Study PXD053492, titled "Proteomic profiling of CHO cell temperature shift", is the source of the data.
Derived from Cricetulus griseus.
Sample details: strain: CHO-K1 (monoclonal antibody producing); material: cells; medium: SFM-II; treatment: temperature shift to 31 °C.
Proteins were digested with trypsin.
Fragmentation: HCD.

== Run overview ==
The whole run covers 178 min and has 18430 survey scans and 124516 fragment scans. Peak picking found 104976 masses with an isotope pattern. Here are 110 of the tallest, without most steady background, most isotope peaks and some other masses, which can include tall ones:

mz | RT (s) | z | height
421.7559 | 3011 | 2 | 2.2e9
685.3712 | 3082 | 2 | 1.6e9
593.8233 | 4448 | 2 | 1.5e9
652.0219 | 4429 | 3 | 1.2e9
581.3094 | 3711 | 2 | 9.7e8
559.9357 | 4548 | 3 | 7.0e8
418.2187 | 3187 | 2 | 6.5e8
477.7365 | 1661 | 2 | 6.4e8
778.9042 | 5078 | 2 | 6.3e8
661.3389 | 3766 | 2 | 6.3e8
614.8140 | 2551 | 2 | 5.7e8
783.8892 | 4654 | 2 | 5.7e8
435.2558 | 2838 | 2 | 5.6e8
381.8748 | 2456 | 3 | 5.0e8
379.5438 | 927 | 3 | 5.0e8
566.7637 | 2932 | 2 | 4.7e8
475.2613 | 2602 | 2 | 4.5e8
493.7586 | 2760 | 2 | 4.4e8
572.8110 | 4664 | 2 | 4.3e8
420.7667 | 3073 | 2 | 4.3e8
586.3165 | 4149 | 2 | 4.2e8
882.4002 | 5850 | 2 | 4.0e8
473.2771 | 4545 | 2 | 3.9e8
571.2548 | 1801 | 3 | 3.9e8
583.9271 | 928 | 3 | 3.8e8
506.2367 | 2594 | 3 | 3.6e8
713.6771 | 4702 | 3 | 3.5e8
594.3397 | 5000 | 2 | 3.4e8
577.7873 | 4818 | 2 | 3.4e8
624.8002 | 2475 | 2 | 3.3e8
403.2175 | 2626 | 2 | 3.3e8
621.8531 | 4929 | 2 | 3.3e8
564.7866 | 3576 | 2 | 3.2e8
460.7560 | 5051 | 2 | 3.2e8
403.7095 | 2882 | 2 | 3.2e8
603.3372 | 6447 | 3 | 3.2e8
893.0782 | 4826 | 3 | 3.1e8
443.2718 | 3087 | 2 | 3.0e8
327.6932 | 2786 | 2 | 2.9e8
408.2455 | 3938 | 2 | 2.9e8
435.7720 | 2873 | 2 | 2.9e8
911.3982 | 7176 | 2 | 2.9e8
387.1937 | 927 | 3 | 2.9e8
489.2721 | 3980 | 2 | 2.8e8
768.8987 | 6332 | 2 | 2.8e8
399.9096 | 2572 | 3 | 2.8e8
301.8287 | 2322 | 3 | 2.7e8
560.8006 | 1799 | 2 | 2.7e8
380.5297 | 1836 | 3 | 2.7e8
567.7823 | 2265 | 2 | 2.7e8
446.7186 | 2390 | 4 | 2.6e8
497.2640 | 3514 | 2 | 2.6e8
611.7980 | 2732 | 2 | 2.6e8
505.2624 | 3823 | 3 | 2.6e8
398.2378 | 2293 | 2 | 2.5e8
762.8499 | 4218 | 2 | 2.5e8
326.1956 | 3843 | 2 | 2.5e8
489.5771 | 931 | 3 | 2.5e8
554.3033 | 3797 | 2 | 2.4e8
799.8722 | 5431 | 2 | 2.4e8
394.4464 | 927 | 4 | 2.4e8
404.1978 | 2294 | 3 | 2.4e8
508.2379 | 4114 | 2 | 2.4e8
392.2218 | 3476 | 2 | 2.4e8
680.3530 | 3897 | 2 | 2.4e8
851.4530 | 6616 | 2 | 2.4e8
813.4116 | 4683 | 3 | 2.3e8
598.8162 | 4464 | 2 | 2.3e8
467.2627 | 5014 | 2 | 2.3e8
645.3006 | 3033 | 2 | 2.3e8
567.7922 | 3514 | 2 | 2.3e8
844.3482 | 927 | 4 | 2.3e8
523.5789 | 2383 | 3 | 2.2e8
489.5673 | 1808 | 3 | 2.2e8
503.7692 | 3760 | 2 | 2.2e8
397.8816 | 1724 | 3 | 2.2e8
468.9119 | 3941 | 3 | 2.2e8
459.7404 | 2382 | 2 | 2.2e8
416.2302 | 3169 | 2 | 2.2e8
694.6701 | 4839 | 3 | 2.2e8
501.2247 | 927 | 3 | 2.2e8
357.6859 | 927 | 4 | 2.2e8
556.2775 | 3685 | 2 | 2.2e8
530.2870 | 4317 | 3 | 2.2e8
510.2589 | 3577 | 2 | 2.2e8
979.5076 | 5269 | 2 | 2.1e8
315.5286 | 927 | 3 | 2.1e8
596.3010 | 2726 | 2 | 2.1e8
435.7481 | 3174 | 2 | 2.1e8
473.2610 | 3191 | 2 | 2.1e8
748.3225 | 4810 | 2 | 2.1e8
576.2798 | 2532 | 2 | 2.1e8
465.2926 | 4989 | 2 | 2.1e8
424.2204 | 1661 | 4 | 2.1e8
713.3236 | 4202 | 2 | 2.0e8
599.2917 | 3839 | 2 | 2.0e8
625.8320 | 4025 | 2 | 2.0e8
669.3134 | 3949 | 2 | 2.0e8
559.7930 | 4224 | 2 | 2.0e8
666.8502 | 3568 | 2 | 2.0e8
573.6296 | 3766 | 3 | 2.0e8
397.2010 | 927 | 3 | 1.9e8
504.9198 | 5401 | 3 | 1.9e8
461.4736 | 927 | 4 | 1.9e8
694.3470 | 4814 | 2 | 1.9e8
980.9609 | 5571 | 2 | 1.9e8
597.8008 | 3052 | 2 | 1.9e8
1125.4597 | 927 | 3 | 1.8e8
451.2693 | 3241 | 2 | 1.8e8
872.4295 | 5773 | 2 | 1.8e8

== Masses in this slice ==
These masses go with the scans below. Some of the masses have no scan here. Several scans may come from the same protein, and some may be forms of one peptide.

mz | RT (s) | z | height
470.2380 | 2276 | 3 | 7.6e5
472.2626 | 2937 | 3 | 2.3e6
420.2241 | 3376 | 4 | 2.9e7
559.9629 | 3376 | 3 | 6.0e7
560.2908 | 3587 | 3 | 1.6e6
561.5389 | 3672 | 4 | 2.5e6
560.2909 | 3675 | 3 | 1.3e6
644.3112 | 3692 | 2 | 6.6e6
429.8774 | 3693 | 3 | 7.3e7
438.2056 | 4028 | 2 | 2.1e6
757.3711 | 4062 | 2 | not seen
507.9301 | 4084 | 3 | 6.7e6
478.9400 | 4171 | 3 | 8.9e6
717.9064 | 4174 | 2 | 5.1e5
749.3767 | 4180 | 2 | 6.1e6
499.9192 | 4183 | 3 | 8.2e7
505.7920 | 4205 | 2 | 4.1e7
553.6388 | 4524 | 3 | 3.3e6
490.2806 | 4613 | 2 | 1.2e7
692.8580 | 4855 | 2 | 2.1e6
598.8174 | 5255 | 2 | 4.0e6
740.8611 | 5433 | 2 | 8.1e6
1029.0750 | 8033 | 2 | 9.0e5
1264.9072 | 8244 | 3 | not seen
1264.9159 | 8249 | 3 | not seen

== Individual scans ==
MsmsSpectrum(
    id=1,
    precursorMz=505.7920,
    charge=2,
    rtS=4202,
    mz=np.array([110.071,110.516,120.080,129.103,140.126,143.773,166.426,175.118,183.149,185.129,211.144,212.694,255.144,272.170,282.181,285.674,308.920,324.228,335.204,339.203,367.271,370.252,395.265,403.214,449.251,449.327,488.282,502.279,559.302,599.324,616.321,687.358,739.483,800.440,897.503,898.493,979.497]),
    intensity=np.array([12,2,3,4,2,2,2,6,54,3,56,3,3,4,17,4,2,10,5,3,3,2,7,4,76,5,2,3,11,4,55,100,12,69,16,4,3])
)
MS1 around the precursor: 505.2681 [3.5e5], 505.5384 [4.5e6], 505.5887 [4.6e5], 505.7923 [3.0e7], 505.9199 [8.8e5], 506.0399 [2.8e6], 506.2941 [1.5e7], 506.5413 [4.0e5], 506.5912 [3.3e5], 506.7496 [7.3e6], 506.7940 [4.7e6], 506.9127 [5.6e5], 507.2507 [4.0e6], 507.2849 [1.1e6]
Suggested sequence: LPLAGGVMPR
Reliability: 99%
From: Galectin (Lgals3, A0A8C2MX39)
Interpreted peaks: 175.12 = y1 | 183.15 = a2 | 185.13 = internal-LA | 211.14 = b2 | 255.14 = y2-NH3 | 272.17 = y2 | 282.18 = internal-PLA | 324.23 = b3 | 339.20 = internal-PLAG | 367.27 = a4 | 395.27 = b4 | 403.21 = y3 | 449.25 = y9++ | 502.28 = y4 | 559.30 = y5 | 616.32 = y6 | 687.36 = y7 | 800.44 = y8 | 897.50 = y9

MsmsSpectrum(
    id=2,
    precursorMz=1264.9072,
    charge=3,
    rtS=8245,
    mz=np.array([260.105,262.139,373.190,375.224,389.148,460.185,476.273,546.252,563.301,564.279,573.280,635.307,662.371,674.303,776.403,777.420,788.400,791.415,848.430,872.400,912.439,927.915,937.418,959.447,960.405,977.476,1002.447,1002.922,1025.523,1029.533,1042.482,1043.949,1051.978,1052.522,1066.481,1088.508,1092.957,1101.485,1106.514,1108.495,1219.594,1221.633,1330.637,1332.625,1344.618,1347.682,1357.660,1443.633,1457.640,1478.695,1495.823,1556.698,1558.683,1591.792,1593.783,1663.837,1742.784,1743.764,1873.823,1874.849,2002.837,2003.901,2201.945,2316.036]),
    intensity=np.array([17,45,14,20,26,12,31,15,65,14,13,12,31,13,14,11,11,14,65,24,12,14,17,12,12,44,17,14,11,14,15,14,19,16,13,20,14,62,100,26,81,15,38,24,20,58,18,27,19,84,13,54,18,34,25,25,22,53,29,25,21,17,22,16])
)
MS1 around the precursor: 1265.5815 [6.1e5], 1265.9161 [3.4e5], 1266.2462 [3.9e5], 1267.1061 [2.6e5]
Suggested sequence: VAYTEADYYHTELWMEQALMQLEEGEVSTIDK
Reliability: 99%
From: Prolyl 4-hydroxylase subunit alpha-1 (P4ha1, A0A8C2QE13)
Interpreted peaks: 260.11 = internal-MQ | 262.14 = y2 | 373.19 = internal-LMQ | 375.22 = y3 | 389.15 = internal-MEQ | 460.19 = internal-MEQA | 476.27 = y4 | 546.25 = b5-H2O | 563.30 = y5 | 635.31 = b6 | 662.37 = y6 | 791.42 = y7 | 848.43 = y8 | 937.42 = b15++ | 977.48 = y9 | 1088.51 = y10-H2O | 1092.96 = b18-NH3++ | 1101.49 = b18++ | 1106.51 = y10 | 1219.59 = y11 | 1330.64 = y12-NH3 | 1347.68 = y12 | 1443.63 = b12 | 1478.70 = y13 | 1556.70 = b13 | 1591.79 = y14 | 1742.78 = b14 | 1873.82 = b15 | 2002.84 = b16 | 2201.95 = b18

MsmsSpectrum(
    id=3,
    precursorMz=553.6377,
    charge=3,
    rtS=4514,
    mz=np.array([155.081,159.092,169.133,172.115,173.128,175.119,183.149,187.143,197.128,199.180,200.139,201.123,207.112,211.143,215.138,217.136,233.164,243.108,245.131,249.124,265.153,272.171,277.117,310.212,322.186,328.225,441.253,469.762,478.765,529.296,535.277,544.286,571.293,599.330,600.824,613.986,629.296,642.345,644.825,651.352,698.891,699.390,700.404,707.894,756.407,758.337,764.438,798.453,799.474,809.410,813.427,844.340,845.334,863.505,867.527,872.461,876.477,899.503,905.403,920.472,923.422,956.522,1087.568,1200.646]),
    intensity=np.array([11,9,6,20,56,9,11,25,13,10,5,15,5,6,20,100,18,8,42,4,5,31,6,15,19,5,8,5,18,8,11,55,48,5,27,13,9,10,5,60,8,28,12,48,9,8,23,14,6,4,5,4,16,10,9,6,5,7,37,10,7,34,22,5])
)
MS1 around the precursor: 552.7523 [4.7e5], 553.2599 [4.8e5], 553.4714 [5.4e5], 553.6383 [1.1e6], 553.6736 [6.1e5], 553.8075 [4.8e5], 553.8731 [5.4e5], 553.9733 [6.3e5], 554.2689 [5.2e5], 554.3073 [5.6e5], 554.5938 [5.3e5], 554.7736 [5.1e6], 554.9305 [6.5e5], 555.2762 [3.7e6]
Suggested sequence: MLITIMGTVKPNANR
Reliability: 99%
From: Galectin (Lgals3, A0A8C2MX39)
Interpreted peaks: 173.13 = internal-TV-CO | 175.12 = y1 | 187.14 = internal-IT-CO | 197.13 = internal-IT-H2O | 201.12 = internal-TV | 215.14 = internal-IT | 217.14 = a2 | 245.13 = b2 | 310.21 = internal-LIT-H2O | 328.23 = internal-LIT | 441.25 = b4-H2O | 469.76 = y9-H2O++ | 478.77 = y9++ | 535.28 = y10-H2O++ | 544.29 = y10++ | 571.29 = y5 | 600.82 = y11++ | 642.35 = y12-H2O++ | 651.35 = y12++ | 698.89 = y13-H2O++ | 699.39 = y6 | 707.89 = y13++ | 764.44 = y14++ | 798.45 = y7 | 899.50 = y8 | 956.52 = y9 | 1087.57 = y10 | 1200.65 = y11

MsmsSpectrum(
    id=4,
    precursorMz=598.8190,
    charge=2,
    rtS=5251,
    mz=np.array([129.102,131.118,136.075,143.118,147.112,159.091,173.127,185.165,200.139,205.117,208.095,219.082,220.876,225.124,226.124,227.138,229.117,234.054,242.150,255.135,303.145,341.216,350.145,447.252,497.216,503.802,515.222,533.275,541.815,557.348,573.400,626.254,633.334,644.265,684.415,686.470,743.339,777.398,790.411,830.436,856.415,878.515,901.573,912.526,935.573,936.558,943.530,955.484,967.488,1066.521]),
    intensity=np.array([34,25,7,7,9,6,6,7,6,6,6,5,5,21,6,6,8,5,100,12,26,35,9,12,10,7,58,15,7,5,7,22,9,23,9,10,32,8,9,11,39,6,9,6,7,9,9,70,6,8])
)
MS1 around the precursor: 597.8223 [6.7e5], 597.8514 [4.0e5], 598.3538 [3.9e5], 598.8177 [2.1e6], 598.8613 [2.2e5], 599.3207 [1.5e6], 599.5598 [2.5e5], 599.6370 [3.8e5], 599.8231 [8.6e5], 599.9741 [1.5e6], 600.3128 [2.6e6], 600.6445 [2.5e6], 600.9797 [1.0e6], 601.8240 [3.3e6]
Suggested sequence: IQVLVEPDHF
Reliability: 99%
From: Galectin (Lgals3, A0A8C2MX39)
Interpreted peaks: 225.12 = b2-NH3 | 229.12 = internal-VE | 242.15 = b2 | 303.15 = y2 | 341.22 = b3 | 350.15 = internal-PDH | 497.22 = y4-H2O | 515.22 = y4 | 626.25 = y5-H2O | 644.27 = y5 | 743.34 = y6 | 856.42 = y7 | 955.48 = y8 | 1066.52 = y9-NH3

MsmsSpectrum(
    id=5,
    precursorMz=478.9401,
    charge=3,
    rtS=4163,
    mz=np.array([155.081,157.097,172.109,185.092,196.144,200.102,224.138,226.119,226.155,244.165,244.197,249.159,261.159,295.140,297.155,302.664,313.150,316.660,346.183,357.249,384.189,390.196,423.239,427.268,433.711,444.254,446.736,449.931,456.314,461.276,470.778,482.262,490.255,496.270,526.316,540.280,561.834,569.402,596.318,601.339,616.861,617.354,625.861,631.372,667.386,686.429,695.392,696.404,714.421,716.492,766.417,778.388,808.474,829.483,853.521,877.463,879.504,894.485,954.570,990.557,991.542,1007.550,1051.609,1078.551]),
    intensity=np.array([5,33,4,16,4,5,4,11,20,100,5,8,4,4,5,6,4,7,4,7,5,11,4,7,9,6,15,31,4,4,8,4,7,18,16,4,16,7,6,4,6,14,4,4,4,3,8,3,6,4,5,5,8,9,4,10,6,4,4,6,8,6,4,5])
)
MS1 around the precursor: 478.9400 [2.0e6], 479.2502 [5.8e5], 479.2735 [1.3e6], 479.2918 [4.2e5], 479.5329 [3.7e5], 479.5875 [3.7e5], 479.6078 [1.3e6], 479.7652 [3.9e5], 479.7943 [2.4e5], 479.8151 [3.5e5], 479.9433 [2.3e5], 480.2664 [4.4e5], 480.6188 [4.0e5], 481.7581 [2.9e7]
Suggested sequence: SPQAPTHFLVIPK
Reliability: 99%
From: Histidine triad nucleotide binding protein 1 (Hint1, A0A8C2N0K0)
Interpreted peaks: 157.10 = a2 | 172.11 = internal-QA-CO | 185.09 = b2 | 200.10 = internal-QA | 226.12 = internal-PQ | 226.16 = y2-H2O | 244.17 = y2 | 261.16 = internal-FL | 295.14 = b3-H2O | 297.16 = internal-PQA | 313.15 = b3 | 357.25 = y3 | 384.19 = b4 | 427.27 = y7++ | 433.71 = b8++ | 449.93 = y12+++ | 456.31 = y4 | 490.26 = b9++ | 526.32 = y9++ | 561.83 = y10++ | 569.40 = y5 | 596.32 = b11++ | 616.86 = y11-H2O++ | 617.35 = y11-NH3++ | 625.86 = y11++ | 853.52 = y7 | 954.57 = y8 | 1051.61 = y9 | 1078.55 = b10

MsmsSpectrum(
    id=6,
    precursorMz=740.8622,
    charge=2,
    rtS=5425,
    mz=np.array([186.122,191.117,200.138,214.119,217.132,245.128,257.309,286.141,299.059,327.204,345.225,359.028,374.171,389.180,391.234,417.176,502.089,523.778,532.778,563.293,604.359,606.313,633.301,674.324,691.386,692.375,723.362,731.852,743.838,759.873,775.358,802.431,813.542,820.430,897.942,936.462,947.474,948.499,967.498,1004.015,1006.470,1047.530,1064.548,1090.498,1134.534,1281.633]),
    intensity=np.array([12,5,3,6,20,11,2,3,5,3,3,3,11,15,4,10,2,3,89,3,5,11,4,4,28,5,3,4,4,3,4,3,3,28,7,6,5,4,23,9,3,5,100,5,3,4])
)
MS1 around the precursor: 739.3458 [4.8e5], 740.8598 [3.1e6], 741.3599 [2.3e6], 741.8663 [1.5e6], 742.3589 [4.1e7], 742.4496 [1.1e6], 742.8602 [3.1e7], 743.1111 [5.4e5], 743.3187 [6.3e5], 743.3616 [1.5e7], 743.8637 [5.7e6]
Suggested sequence: [Gln->pyro-Glu]-QSAFPFESGRPFK
Reliability: 99%
From: Galectin (Lgals3, A0A8C2MX39)
Interpreted peaks: 217.13 = internal-FP-CO | 245.13 = internal-FP | 374.17 = internal-PFE | 389.18 = a4 | 391.23 = y3 | 417.18 = b4 | 523.78 = y9-H2O++ | 532.78 = y9++ | 604.36 = y5 | 606.31 = y10++ | 674.32 = internal-PFESGR | 691.39 = y6 | 731.85 = prec-H2O++ | 820.43 = y7 | 967.50 = y8 | 1047.53 = y9-NH3 | 1064.55 = y9 | 1090.50 = b10

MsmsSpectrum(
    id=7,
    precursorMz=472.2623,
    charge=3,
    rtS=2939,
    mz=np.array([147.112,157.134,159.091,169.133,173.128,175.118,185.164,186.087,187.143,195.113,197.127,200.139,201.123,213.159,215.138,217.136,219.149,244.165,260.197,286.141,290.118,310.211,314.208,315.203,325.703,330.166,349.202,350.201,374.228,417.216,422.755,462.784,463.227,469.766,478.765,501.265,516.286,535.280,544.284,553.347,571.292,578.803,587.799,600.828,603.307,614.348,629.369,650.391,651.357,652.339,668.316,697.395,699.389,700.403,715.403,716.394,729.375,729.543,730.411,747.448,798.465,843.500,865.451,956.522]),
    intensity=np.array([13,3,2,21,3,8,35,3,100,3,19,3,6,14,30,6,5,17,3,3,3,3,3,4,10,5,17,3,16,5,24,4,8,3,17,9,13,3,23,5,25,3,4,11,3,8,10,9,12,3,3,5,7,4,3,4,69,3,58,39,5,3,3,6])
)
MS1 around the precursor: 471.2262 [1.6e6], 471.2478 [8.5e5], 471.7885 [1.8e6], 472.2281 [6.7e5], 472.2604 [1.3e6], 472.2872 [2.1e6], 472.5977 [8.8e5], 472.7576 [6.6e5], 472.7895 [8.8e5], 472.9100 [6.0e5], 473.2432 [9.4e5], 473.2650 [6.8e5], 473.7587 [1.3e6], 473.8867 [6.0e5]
Relative to scan 3, this peptide measures about 244.13 Da lighter. The peaks in common include that scan's y5, y6, y7, y9, y9++, y10++, y11++ and y12++.
Suggested sequence: ITIMGTVKPNANR
Reliability: 99%
From: Galectin (Lgals3, A0A8C2MX39)
Interpreted peaks: 173.13 = internal-TV-CO | 175.12 = y1 | 186.09 = internal-NA | 187.14 = a2 | 197.13 = b2-H2O | 201.12 = internal-TV | 215.14 = b2 | 290.12 = internal-MGT | 310.21 = b3-H2O | 350.20 = y6++ | 422.76 = b8++ | 469.77 = y9-H2O++ | 478.77 = y9++ | 516.29 = b5 | 535.28 = y10-H2O++ | 544.28 = y10++ | 571.29 = y5 | 600.83 = y11++ | 651.36 = y12++ | 699.39 = y6 | 716.39 = b7 | 798.47 = y7 | 956.52 = y9

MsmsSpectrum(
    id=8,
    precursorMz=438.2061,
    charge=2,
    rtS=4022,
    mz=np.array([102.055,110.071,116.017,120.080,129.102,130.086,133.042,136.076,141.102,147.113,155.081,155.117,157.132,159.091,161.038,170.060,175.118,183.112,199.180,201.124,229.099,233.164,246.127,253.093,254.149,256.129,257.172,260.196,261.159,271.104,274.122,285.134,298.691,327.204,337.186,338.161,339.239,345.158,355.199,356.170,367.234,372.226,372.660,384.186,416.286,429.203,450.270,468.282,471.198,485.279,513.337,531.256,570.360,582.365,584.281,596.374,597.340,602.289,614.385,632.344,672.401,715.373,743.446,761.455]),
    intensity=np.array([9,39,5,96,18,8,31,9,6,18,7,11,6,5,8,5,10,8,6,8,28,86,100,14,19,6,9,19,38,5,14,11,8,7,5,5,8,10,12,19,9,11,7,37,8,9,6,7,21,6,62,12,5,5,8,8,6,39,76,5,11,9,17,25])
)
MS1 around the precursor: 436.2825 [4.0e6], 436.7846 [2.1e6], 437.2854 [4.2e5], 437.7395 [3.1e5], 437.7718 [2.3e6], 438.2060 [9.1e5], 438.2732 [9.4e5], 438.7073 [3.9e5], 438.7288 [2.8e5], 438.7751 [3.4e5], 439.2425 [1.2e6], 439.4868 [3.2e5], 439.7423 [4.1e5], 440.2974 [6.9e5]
Suggested sequence: C[Carbamidomethyl]LAFHDI
Reliability: 70%
From: Histidine triad nucleotide binding protein 1 (Hint1, A0A8C2N0K0), if the peptide is right
Interpreted peaks: 110.07 = imm. H | 120.08 = imm. F | 133.04 = a1 | 246.13 = a2 | 274.12 = b2 | 345.16 = b3 | 356.17 = internal-AFH | 372.66 = b6++ | 384.19 = y3 | 429.20 = prec-H2O++ | 471.20 = internal-AFHD | 531.26 = y4 | 584.28 = y5-H2O | 602.29 = y5 | 715.37 = y6

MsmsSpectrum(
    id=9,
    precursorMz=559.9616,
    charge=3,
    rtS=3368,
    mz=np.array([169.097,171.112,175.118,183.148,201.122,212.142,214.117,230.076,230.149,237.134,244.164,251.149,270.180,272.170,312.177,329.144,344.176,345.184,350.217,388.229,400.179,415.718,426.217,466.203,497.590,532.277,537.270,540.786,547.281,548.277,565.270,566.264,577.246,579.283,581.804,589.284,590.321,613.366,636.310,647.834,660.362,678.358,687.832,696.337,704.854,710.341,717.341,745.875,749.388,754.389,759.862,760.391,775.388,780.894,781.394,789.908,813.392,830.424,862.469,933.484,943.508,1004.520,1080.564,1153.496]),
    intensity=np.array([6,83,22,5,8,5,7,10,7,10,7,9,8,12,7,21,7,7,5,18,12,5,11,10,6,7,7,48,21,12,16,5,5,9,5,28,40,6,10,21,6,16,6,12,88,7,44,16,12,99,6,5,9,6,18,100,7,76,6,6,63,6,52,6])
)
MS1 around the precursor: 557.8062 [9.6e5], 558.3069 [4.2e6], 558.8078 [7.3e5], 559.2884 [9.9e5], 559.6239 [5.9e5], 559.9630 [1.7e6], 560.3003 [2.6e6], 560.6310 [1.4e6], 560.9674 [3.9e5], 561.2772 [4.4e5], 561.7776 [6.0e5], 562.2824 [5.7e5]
Suggested sequence: VAVNDVHLLQYNHR
Reliability: 99%
From: Galectin (Lgals3, A0A8C2MX39)
Interpreted peaks: 171.11 = b2 | 175.12 = y1 | 214.12 = internal-VN | 230.08 = internal-ND | 237.13 = internal-VH | 251.15 = internal-HL | 270.18 = b3 | 312.18 = y2 | 329.14 = internal-VND | 350.22 = internal-VHL | 400.18 = internal-AVND | 415.72 = y6++ | 426.22 = y3 | 466.20 = internal-NDVH | 532.28 = y8-NH3++ | 540.79 = y8++ | 581.80 = y9-NH3++ | 589.28 = y4 | 590.32 = y9++ | 647.83 = y10++ | 696.34 = y11-NH3++ | 704.85 = y11++ | 717.34 = y5 | 745.88 = y12-NH3++ | 754.39 = y12++ | 781.39 = y13-NH3++ | 789.91 = y13++ | 813.39 = y6-NH3 | 830.42 = y6 | 943.51 = y7 | 1080.56 = y8

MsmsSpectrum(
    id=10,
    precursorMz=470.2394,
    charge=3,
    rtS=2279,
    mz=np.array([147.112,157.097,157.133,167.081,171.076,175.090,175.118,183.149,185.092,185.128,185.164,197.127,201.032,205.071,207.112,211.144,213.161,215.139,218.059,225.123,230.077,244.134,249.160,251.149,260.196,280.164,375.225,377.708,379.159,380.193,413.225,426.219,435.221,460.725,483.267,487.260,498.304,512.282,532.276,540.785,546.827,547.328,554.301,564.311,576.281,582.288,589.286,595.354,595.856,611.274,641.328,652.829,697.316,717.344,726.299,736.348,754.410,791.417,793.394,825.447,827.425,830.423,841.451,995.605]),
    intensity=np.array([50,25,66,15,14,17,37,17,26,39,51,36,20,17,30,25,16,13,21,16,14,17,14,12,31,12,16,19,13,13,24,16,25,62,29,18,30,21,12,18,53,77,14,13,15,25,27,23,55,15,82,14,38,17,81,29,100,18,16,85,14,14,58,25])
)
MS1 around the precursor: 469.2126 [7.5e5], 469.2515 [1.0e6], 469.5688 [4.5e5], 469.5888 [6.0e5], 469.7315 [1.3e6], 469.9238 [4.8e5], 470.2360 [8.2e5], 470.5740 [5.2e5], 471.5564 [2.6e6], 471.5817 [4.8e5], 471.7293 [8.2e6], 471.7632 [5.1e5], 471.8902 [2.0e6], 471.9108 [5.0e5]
Relative to scan 9, the neutral mass is about 269.17 Da lighter. Recurring here: scan 9's y1, y3, y4, y5, y6 and y8++.
Suggested sequence: NDVHLLQYNHR
Reliability: 90%
From: Galectin (Lgals3, A0A8C2MX39)
Interpreted peaks: 175.12 = y1 | 230.08 = b2 | 426.22 = y3 | 532.28 = y8-NH3++ | 540.79 = y8++ | 589.29 = y4 | 717.34 = y5 | 830.42 = y6

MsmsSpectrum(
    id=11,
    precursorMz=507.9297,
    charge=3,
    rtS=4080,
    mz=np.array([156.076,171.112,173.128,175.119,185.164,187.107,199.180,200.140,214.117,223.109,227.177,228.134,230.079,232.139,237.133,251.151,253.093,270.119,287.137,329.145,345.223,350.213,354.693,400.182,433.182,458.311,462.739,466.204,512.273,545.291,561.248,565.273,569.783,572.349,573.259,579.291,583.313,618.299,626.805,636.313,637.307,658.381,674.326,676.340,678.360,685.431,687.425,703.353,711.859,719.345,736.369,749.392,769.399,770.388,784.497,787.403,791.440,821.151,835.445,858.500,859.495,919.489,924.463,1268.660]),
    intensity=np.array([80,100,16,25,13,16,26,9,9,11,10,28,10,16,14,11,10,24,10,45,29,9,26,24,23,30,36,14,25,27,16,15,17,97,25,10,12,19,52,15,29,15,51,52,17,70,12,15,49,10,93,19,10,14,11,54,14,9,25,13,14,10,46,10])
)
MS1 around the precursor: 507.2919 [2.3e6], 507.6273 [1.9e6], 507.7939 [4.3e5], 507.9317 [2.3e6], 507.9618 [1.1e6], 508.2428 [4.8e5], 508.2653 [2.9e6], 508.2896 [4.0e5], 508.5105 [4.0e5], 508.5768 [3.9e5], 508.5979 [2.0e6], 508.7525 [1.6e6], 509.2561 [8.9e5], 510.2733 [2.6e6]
Relative to scan 9, the neutral mass is about 156.10 Da lighter. Recurring here: that scan's b2. Moved by the same mass: that scan's y2 to 156.08 (y1 here), y3 to 270.12 (y2 here), y4 to 433.18 (y3 here), y5 to 561.25 (y4 here), y6 to 674.33 (y5 here).
Suggested sequence: VAVNDVHLLQYNH
Reliability: 99%
From: Galectin (Lgals3, A0A8C2MX39)
Interpreted peaks: 156.08 = y1 | 171.11 = b2 | 199.18 = internal-LL-CO | 214.12 = internal-VN | 227.18 = internal-LL | 230.08 = internal-ND | 237.13 = internal-VH | 251.15 = internal-HL | 253.09 = y2-NH3 | 270.12 = y2 | 329.15 = internal-VND | 400.18 = internal-AVND | 433.18 = y3 | 462.74 = y7++ | 466.20 = internal-NDVH | 512.27 = y8++ | 561.25 = y4 | 569.78 = y9++ | 618.30 = y10-NH3++ | 626.81 = y10++ | 674.33 = y5 | 676.34 = y11++ | 703.35 = y12-NH3++ | 711.86 = y12++ | 770.39 = y6-NH3 | 787.40 = y6 | 924.46 = y7

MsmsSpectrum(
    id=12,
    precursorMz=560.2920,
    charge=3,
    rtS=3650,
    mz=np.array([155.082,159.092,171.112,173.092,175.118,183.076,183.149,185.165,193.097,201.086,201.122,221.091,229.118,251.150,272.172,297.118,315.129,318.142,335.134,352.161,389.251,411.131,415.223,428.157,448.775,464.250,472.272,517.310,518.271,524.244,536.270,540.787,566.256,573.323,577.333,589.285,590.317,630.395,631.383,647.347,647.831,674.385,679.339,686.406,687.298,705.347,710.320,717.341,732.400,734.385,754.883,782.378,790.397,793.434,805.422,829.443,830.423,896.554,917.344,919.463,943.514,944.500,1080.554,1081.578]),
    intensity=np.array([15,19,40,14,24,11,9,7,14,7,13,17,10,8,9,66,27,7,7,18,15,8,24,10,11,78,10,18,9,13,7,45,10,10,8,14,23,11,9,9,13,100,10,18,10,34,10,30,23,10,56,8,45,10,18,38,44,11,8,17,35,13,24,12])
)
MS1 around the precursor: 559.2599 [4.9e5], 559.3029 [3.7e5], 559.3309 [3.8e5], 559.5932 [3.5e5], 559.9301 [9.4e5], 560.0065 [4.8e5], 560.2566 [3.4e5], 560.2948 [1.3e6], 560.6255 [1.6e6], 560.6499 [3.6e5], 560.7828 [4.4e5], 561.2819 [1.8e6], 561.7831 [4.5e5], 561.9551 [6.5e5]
Relative to scan 9, the neutral mass is about 0.99 Da heavier. Shared peaks include scan 9's y4, y5, y6, y7, y8, y8++, y9++ and y10++. Shifted by that mass, divided by the ion's charge: scan 9's y11++ to 705.35, y12++ to 754.88, y13++ to 790.40.
Suggested sequence: VAVN[Deamidated]DVHLLQYNHR
Reliability: 99%
From: Galectin (Lgals3, A0A8C2MX39)
Interpreted peaks: 171.11 = b2 | 175.12 = y1 | 352.16 = internal-DVH | 540.79 = y8++ | 589.29 = y4 | 590.32 = y9++ | 647.83 = y10++ | 705.35 = y11++ | 717.34 = y5 | 754.88 = y12++ | 790.40 = y13++ | 830.42 = y6 | 943.51 = y7 | 1080.55 = y8

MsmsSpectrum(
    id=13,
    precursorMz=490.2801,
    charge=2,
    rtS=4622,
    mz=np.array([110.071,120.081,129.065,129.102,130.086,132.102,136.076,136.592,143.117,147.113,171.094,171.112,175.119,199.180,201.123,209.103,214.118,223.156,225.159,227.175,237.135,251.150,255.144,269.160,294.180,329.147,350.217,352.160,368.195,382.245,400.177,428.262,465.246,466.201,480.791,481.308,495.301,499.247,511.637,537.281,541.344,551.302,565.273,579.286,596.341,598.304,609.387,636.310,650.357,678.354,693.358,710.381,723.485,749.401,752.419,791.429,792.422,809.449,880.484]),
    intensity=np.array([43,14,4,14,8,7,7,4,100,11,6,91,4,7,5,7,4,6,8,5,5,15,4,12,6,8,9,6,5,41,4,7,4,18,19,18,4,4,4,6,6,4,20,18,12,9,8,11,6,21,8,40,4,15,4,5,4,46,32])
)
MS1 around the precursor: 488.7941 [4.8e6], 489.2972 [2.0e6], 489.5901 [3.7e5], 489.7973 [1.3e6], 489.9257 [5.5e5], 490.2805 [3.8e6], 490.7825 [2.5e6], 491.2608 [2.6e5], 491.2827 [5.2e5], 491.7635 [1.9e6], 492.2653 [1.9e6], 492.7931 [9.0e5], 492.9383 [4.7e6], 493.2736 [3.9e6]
Compared with scan 11, this peptide measures about 542.22 Da lighter. Shared peaks include that scan's b2. Moved by the same mass: scan 11's y5 to 132.10 (y1 here), y7 to 382.25 (y3 here).
Suggested sequence: VAVNDVHLL
Reliability: 99%
From: Galectin (Lgals3, A0A8C2MX39)
Interpreted peaks: 110.07 = imm. H | 132.10 = y1 | 143.12 = a2 | 171.11 = b2 | 214.12 = internal-VN | 223.16 = internal-HL-CO | 227.18 = y2-H2O | 237.14 = internal-VH | 251.15 = internal-HL | 329.15 = internal-VND | 350.22 = internal-VHL | 352.16 = internal-DVH | 368.20 = b7++ | 382.25 = y3 | 465.25 = internal-DVHL | 466.20 = internal-NDVH | 481.31 = y4 | 499.25 = b5 | 596.34 = y5 | 693.36 = y6-NH3 | 710.38 = y6 | 791.43 = y7-H2O | 792.42 = y7-NH3 | 809.45 = y7 | 880.48 = y8

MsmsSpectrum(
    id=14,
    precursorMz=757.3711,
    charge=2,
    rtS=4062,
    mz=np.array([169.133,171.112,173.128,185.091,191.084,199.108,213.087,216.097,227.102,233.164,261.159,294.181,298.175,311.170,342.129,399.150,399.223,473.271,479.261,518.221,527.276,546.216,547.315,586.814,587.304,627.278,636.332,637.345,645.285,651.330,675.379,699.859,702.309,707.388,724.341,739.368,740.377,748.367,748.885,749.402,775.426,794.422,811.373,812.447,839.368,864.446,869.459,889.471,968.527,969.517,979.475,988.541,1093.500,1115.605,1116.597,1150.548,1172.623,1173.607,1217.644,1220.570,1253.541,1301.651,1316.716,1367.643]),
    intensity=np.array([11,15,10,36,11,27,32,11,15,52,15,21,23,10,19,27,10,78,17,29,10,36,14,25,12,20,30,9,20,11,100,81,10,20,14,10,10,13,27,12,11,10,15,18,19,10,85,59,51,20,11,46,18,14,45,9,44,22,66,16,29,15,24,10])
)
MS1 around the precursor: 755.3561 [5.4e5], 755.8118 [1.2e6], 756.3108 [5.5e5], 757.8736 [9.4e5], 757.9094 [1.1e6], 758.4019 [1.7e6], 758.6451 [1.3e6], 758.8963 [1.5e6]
Suggested sequence: DPEGFVGHPVNAFK
Reliability: 99%
From: Prolyl 4-hydroxylase subunit alpha-1 (P4ha1, A0A8C2QE13)
Interpreted peaks: 185.09 = a2 | 213.09 = b2 | 227.10 = internal-PE | 294.18 = y2 | 311.17 = internal-PVN | 342.13 = b3 | 399.15 = b4 | 479.26 = y4 | 518.22 = a5 | 546.22 = b5 | 586.81 = y11++ | 627.28 = b6-H2O | 645.29 = b6 | 651.33 = y12++ | 675.38 = y6 | 699.86 = y13++ | 702.31 = b7 | 748.37 = prec-H2O++ | 811.37 = a8 | 812.45 = y7 | 839.37 = b8 | 869.46 = y8 | 968.53 = y9 | 1115.61 = y10 | 1172.62 = y11 | 1220.57 = b12 | 1301.65 = y12 | 1367.64 = b13
Probably co-isolated: TPVTQVNEVTGTLR (2+), giving 199.11 = b2 | 298.18 = b3 | 399.22 = b4 | 547.32 = y5 | 775.43 = y7 | 889.47 = y8 | 988.54 = y9 | 1116.60 = y10 | 1217.64 = y11 | 1316.72 = y12

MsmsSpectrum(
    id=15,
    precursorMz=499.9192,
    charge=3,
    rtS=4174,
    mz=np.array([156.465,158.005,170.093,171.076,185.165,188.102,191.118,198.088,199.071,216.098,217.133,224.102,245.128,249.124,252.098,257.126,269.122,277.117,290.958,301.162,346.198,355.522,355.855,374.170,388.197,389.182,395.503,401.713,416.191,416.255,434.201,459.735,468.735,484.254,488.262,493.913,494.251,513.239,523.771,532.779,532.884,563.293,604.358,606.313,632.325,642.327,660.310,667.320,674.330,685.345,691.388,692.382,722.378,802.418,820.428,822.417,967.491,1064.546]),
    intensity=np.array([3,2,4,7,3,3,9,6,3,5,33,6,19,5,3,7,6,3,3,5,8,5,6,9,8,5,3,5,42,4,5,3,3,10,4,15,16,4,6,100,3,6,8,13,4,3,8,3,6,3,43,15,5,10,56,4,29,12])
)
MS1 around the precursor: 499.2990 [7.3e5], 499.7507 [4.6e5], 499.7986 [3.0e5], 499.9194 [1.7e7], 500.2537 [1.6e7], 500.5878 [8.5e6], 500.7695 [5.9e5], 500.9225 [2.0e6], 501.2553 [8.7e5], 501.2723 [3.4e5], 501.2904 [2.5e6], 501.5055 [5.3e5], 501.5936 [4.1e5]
Compared with scan 6, the neutral mass is about 17.03 Da heavier. Recurring here: scan 6's y5, y6, y7, y8, y9, y9++ and y10++. Shifted by that mass: that scan's b4 to 434.20.
Suggested sequence: QSAFPFESGRPFK
Reliability: 99%
From: Galectin (Lgals3, A0A8C2MX39)
Interpreted peaks: 188.10 = a2 | 198.09 = b2-H2O | 199.07 = b2-NH3 | 216.10 = b2 | 217.13 = internal-FP-CO | 245.13 = internal-FP | 249.12 = internal-FE-CO | 269.12 = b3-H2O | 277.12 = internal-FE | 301.16 = internal-SGR | 346.20 = y6++ | 374.17 = internal-PFE | 401.71 = y7-H2O++ | 416.19 = b4-H2O | 434.20 = b4 | 484.25 = y8++ | 493.91 = prec-H2O+++ | 494.25 = prec-NH3+++ | 513.24 = b5-H2O | 523.77 = y9-H2O++ | 532.78 = y9++ | 604.36 = y5 | 606.31 = y10++ | 660.31 = b6-H2O | 667.32 = b12-H2O++ | 685.35 = y12++ | 691.39 = y6 | 802.42 = y7-H2O | 820.43 = y7 | 967.49 = y8 | 1064.55 = y9

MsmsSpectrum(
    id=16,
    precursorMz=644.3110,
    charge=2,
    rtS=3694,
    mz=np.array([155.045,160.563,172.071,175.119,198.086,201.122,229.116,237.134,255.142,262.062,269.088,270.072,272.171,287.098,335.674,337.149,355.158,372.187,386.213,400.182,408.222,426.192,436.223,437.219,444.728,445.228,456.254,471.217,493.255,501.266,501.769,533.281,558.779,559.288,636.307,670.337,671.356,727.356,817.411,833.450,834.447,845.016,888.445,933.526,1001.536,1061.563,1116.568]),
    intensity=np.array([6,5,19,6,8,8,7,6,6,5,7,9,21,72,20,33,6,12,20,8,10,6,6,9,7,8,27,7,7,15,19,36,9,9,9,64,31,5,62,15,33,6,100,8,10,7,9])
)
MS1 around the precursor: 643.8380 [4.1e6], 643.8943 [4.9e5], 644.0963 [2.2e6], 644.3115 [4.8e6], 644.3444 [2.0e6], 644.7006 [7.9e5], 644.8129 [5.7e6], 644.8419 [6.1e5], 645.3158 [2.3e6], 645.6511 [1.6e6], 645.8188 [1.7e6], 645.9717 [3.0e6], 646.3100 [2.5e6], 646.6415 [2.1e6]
Suggested sequence: GNDIAFHFNPR
Reliability: 99%
From: Galectin (Lgals3, A0A8C2MX39)
Interpreted peaks: 155.05 = b2-NH3 | 172.07 = b2 | 175.12 = y1 | 201.12 = internal-DI-CO | 229.12 = internal-DI | 255.14 = y2-NH3 | 269.09 = b3-H2O | 270.07 = b3-NH3 | 272.17 = y2 | 287.10 = b3 | 335.67 = y5++ | 372.19 = a4 | 386.21 = y3 | 400.18 = b4 | 444.73 = y7++ | 445.23 = y7++ iso1 | 471.22 = b5 | 501.27 = y8++ | 533.28 = y4 | 558.78 = y9++ | 670.34 = y5 | 817.41 = y6 | 888.45 = y7 | 1001.54 = y8 | 1116.57 = y9

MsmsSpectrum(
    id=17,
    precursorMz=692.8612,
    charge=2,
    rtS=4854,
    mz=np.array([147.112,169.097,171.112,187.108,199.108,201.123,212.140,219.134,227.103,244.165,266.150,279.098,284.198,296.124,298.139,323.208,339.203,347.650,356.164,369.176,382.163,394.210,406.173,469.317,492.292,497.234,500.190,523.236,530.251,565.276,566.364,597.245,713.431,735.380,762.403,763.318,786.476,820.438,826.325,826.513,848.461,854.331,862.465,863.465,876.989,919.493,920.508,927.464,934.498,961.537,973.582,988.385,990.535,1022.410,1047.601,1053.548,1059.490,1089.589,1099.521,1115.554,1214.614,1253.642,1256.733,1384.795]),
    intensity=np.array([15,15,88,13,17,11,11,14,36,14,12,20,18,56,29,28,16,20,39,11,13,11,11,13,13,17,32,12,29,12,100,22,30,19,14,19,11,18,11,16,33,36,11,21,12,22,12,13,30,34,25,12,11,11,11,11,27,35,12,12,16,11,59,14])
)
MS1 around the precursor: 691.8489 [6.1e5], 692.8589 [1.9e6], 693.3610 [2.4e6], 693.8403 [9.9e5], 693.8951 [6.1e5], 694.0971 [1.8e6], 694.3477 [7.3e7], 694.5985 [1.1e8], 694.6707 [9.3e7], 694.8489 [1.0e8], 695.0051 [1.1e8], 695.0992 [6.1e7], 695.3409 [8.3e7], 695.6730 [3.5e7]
Relative to scan 11, this peptide measures about 137.06 Da lighter. Recurring here: scan 11's b2. Moved by the same mass, divided by the ion's charge: that scan's y3 to 296.12 (y2 here), y7++ to 394.21 (y6++ here).
Suggested sequence: VAVNDVHLLQYN
Reliability: 99%
From: Galectin (Lgals3, A0A8C2MX39)
Interpreted peaks: 171.11 = b2 | 279.10 = y2-NH3 | 296.12 = y2 | 394.21 = y6++ | 406.17 = y3-H2O | 492.29 = internal-HLLQ | 735.38 = b7 | 848.46 = b8 | 961.54 = b9 | 1089.59 = b10 | 1115.55 = y9 | 1214.61 = y10

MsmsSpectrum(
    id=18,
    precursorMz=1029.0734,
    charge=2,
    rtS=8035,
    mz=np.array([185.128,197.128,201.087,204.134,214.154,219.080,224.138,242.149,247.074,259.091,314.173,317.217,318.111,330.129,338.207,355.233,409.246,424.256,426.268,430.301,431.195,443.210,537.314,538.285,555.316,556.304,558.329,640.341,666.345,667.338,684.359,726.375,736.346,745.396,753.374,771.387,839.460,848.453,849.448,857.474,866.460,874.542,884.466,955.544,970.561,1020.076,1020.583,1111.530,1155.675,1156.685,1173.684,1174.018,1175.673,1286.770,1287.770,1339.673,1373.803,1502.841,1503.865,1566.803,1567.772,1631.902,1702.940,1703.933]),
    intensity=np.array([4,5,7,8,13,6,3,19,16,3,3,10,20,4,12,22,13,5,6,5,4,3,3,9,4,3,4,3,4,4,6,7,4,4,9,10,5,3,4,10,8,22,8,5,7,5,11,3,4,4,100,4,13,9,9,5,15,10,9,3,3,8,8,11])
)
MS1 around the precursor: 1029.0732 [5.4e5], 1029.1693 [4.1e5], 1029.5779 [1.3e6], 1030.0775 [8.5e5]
Suggested sequence: QLLAEESLPTTPFSLILGK
Reliability: 99%
From: WD repeat-containing protein 75 (H671_2g7111, A0A061ID83)
Interpreted peaks: 185.13 = internal-LA | 201.09 = internal-AE | 204.13 = y2 | 214.15 = a2 | 224.14 = b2-H2O | 242.15 = b2 | 259.09 = internal-EE | 314.17 = internal-LAE | 317.22 = y3 | 330.13 = internal-AEE | 338.21 = b3-NH3 | 355.23 = b3 | 409.25 = b4-NH3 | 426.27 = b4 | 430.30 = y4 | 443.21 = internal-LAEE | 538.29 = b5-NH3 | 555.32 = b5 | 558.33 = internal-PFSLI | 666.35 = b6-H2O | 684.36 = b6 | 753.37 = b7-H2O | 771.39 = b7 | 866.46 = b8-H2O | 874.54 = y8 | 884.47 = b8 | 1020.08 = prec-H2O++ | 1020.58 = prec-H2O++ iso1 | 1155.68 = y11-H2O | 1156.69 = y11-H2O iso1 | 1173.68 = y11 | 1286.77 = y12 | 1287.77 = y12 iso1 | 1373.80 = y13 | 1502.84 = y14 | 1631.90 = y15 | 1702.94 = y16 | 1703.93 = y16 iso1

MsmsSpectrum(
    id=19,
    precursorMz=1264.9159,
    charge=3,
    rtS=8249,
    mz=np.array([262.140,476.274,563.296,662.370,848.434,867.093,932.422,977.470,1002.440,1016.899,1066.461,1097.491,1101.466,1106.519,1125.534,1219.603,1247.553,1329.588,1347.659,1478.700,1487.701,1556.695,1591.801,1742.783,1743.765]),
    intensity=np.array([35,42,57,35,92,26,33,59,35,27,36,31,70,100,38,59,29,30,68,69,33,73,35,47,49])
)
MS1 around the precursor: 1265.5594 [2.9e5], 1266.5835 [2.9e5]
Same precursor as scan 2 and at about the same time. Shared peaks include scan 2's y6, y8, y9, y10, y11, y12, y13 and y14.
Suggested sequence: VAYTEADYYHTELWMEQALMQLEEGEVSTIDK
Reliability: 90%
From: Prolyl 4-hydroxylase subunit alpha-1 (P4ha1, A0A8C2QE13)
Interpreted peaks: 262.14 = y2 | 476.27 = y4 | 563.30 = y5 | 662.37 = y6 | 848.43 = y8 | 977.47 = y9 | 1101.47 = b18++ | 1106.52 = y10 | 1219.60 = y11 | 1347.66 = y12 | 1478.70 = y13 | 1556.70 = b13 | 1591.80 = y14 | 1742.78 = b14

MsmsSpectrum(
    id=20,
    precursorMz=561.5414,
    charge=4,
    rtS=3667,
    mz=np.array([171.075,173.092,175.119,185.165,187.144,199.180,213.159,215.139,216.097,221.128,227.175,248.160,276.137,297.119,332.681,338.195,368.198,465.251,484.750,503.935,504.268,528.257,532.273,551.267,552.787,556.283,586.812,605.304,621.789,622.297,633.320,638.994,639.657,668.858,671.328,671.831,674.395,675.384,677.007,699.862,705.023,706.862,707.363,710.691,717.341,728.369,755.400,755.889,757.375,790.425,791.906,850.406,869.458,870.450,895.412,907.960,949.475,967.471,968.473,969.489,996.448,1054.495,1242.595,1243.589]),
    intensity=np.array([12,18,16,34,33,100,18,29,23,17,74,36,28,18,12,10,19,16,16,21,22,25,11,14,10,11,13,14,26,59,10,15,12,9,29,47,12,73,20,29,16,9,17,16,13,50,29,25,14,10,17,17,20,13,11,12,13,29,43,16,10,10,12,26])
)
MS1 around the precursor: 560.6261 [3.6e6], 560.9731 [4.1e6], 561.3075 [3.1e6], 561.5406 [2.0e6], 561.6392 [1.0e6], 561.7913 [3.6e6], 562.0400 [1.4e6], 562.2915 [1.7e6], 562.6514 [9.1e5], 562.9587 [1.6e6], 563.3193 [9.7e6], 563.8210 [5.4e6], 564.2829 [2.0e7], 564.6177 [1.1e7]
Compared with scan 14, the neutral mass is about 729.41 Da heavier. Shared peaks include scan 14's y6, y8, y11++ and y13++.
Suggested sequence: LTNTATKDPEGFVGHPVNAFK
Reliability: 90%
From: Prolyl 4-hydroxylase subunit alpha-1 (P4ha1, A0A8C2QE13)
Interpreted peaks: 187.14 = a2 | 215.14 = b2 | 338.20 = y6++ | 586.81 = y11++ | 638.99 = y18+++ | 675.38 = y6 | 677.01 = y19+++ | 699.86 = y13++ | 710.69 = y20+++ | 757.38 = y14++ | 869.46 = y8 | 949.48 = y18-NH3++ | 1054.50 = b10-NH3

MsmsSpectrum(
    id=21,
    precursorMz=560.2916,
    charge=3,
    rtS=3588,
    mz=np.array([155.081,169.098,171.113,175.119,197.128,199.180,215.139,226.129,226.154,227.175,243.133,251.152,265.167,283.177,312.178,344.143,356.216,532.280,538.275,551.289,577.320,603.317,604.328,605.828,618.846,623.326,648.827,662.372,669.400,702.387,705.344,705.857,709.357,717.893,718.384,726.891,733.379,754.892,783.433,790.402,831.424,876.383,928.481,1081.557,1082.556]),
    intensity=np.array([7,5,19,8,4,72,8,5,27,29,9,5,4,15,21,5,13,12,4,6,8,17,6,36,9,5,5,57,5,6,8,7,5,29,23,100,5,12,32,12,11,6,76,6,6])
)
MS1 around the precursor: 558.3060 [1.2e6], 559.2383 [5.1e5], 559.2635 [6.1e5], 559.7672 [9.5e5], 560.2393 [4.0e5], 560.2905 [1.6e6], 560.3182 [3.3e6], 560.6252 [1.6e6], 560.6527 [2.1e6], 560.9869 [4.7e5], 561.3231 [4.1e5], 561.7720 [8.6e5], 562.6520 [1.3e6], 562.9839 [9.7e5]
Same precursor as scan 12. A modification may sit on another residue here, which would move the fragments between the two sites. Recurring here: scan 12's b2, y1, y11++, y12++ and y13++.
Suggested sequence: VAVNDVHLLQYN[Deamidated]HR
Reliability: 65%
Runners-up: VAVNDVHLLQ[Deamidated]YNHR [20%]
Localization is not certain.
From: Galectin (Lgals3, A0A8C2MX39)
Interpreted peaks under the best match: 171.11 = b2 | 175.12 = y1 | 312.18 = y2 | 705.34 = y11++ | 754.89 = y12++ | 790.40 = y13++ | 1081.56 = y8 | 1082.56 = y8 iso1

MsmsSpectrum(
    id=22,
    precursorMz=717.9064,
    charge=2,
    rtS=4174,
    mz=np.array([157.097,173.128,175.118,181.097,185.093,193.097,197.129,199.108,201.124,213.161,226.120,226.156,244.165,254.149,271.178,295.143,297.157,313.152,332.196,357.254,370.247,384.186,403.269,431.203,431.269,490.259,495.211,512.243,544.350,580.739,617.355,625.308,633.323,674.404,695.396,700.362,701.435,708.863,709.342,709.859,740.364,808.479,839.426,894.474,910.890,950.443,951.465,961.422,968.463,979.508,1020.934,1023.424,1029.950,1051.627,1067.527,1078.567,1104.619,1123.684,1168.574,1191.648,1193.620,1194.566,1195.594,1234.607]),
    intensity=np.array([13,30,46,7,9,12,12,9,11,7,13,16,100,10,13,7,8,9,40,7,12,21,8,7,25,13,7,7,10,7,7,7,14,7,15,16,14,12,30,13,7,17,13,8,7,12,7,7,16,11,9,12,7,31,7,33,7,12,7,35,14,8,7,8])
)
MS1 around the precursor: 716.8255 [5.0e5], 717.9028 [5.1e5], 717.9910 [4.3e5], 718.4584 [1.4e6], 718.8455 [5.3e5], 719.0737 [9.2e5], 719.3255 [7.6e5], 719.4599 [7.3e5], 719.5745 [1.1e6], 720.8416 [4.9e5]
Same neutral mass as scan 5, at another charge and at about the same time. Shared peaks include that scan's b2, b3, b4, b9++, b10, y2, y3 and y9.
Suggested sequence: SPQAPTHFLVIPK
Reliability: 99%
From: Histidine triad nucleotide binding protein 1 (Hint1, A0A8C2N0K0)
Interpreted peaks: 157.10 = a2 | 185.09 = b2 | 226.16 = y2-H2O | 244.17 = y2 | 295.14 = b3-H2O | 297.16 = internal-PQA | 313.15 = b3 | 357.25 = y3 | 384.19 = b4 | 490.26 = b9++ | 617.36 = y11-NH3++ | 674.40 = y12++ | 979.51 = b9 | 1051.63 = y9 | 1078.57 = b10 | 1191.65 = b11

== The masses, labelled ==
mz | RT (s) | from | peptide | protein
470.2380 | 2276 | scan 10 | NDVHLLQYNHR | Lgals3
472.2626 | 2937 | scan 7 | ITIMGTVKPNANR | Lgals3
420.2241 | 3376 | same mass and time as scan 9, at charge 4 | VAVNDVHLLQYNHR | Lgals3
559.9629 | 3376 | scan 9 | VAVNDVHLLQYNHR | Lgals3
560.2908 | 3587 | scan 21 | VAVNDVHLLQYN[Deamidated]HR (site uncertain) | Lgals3
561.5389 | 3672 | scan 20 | LTNTATKDPEGFVGHPVNAFK | P4ha1
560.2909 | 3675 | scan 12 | VAVN[Deamidated]DVHLLQYNHR | Lgals3
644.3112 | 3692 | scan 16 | GNDIAFHFNPR | Lgals3
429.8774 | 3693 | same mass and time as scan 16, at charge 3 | GNDIAFHFNPR | Lgals3
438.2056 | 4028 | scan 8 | C[Carbamidomethyl]LAFHDI (uncertain) | Hint1, if the peptide is right
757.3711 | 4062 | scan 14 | DPEGFVGHPVNAFK | P4ha1
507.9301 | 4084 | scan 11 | VAVNDVHLLQYNH | Lgals3
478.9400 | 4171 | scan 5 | SPQAPTHFLVIPK | Hint1
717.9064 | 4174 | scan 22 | SPQAPTHFLVIPK | Hint1
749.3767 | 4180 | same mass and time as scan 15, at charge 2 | QSAFPFESGRPFK | Lgals3
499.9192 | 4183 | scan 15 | QSAFPFESGRPFK | Lgals3
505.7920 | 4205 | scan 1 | LPLAGGVMPR | Lgals3
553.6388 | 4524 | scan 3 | MLITIMGTVKPNANR | Lgals3
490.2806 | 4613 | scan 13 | VAVNDVHLL | Lgals3
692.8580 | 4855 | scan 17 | VAVNDVHLLQYN | Lgals3
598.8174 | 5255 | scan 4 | IQVLVEPDHF | Lgals3
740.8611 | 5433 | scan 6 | [Gln->pyro-Glu]-QSAFPFESGRPFK | Lgals3
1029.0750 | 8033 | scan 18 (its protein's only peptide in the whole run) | QLLAEESLPTTPFSLILGK | WD repeat-containing protein 75 (A0A061ID83) (rests on one peptide)
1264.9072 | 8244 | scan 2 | VAYTEADYYHTELWMEQALMQLEEGEVSTIDK | P4ha1
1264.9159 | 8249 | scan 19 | VAYTEADYYHTELWMEQALMQLEEGEVSTIDK | P4ha1

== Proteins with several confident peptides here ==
- Scans 1, 3, 4, 6, 7, 9, 10, 11, 12, 13, 15, 16, 17 and 21: 11 peptides of Galectin (Lgals3, A0A8C2MX39). These scans cover residues 131-155, 163-173, 198-220 and 222-235 of its 261 residues.
- Scans 2, 14, 19 and 20: 3 peptides of Prolyl 4-hydroxylase subunit alpha-1 (P4ha1, A0A8C2QE13). These scans cover residues 66-86 and 173-204 of its 534 residues.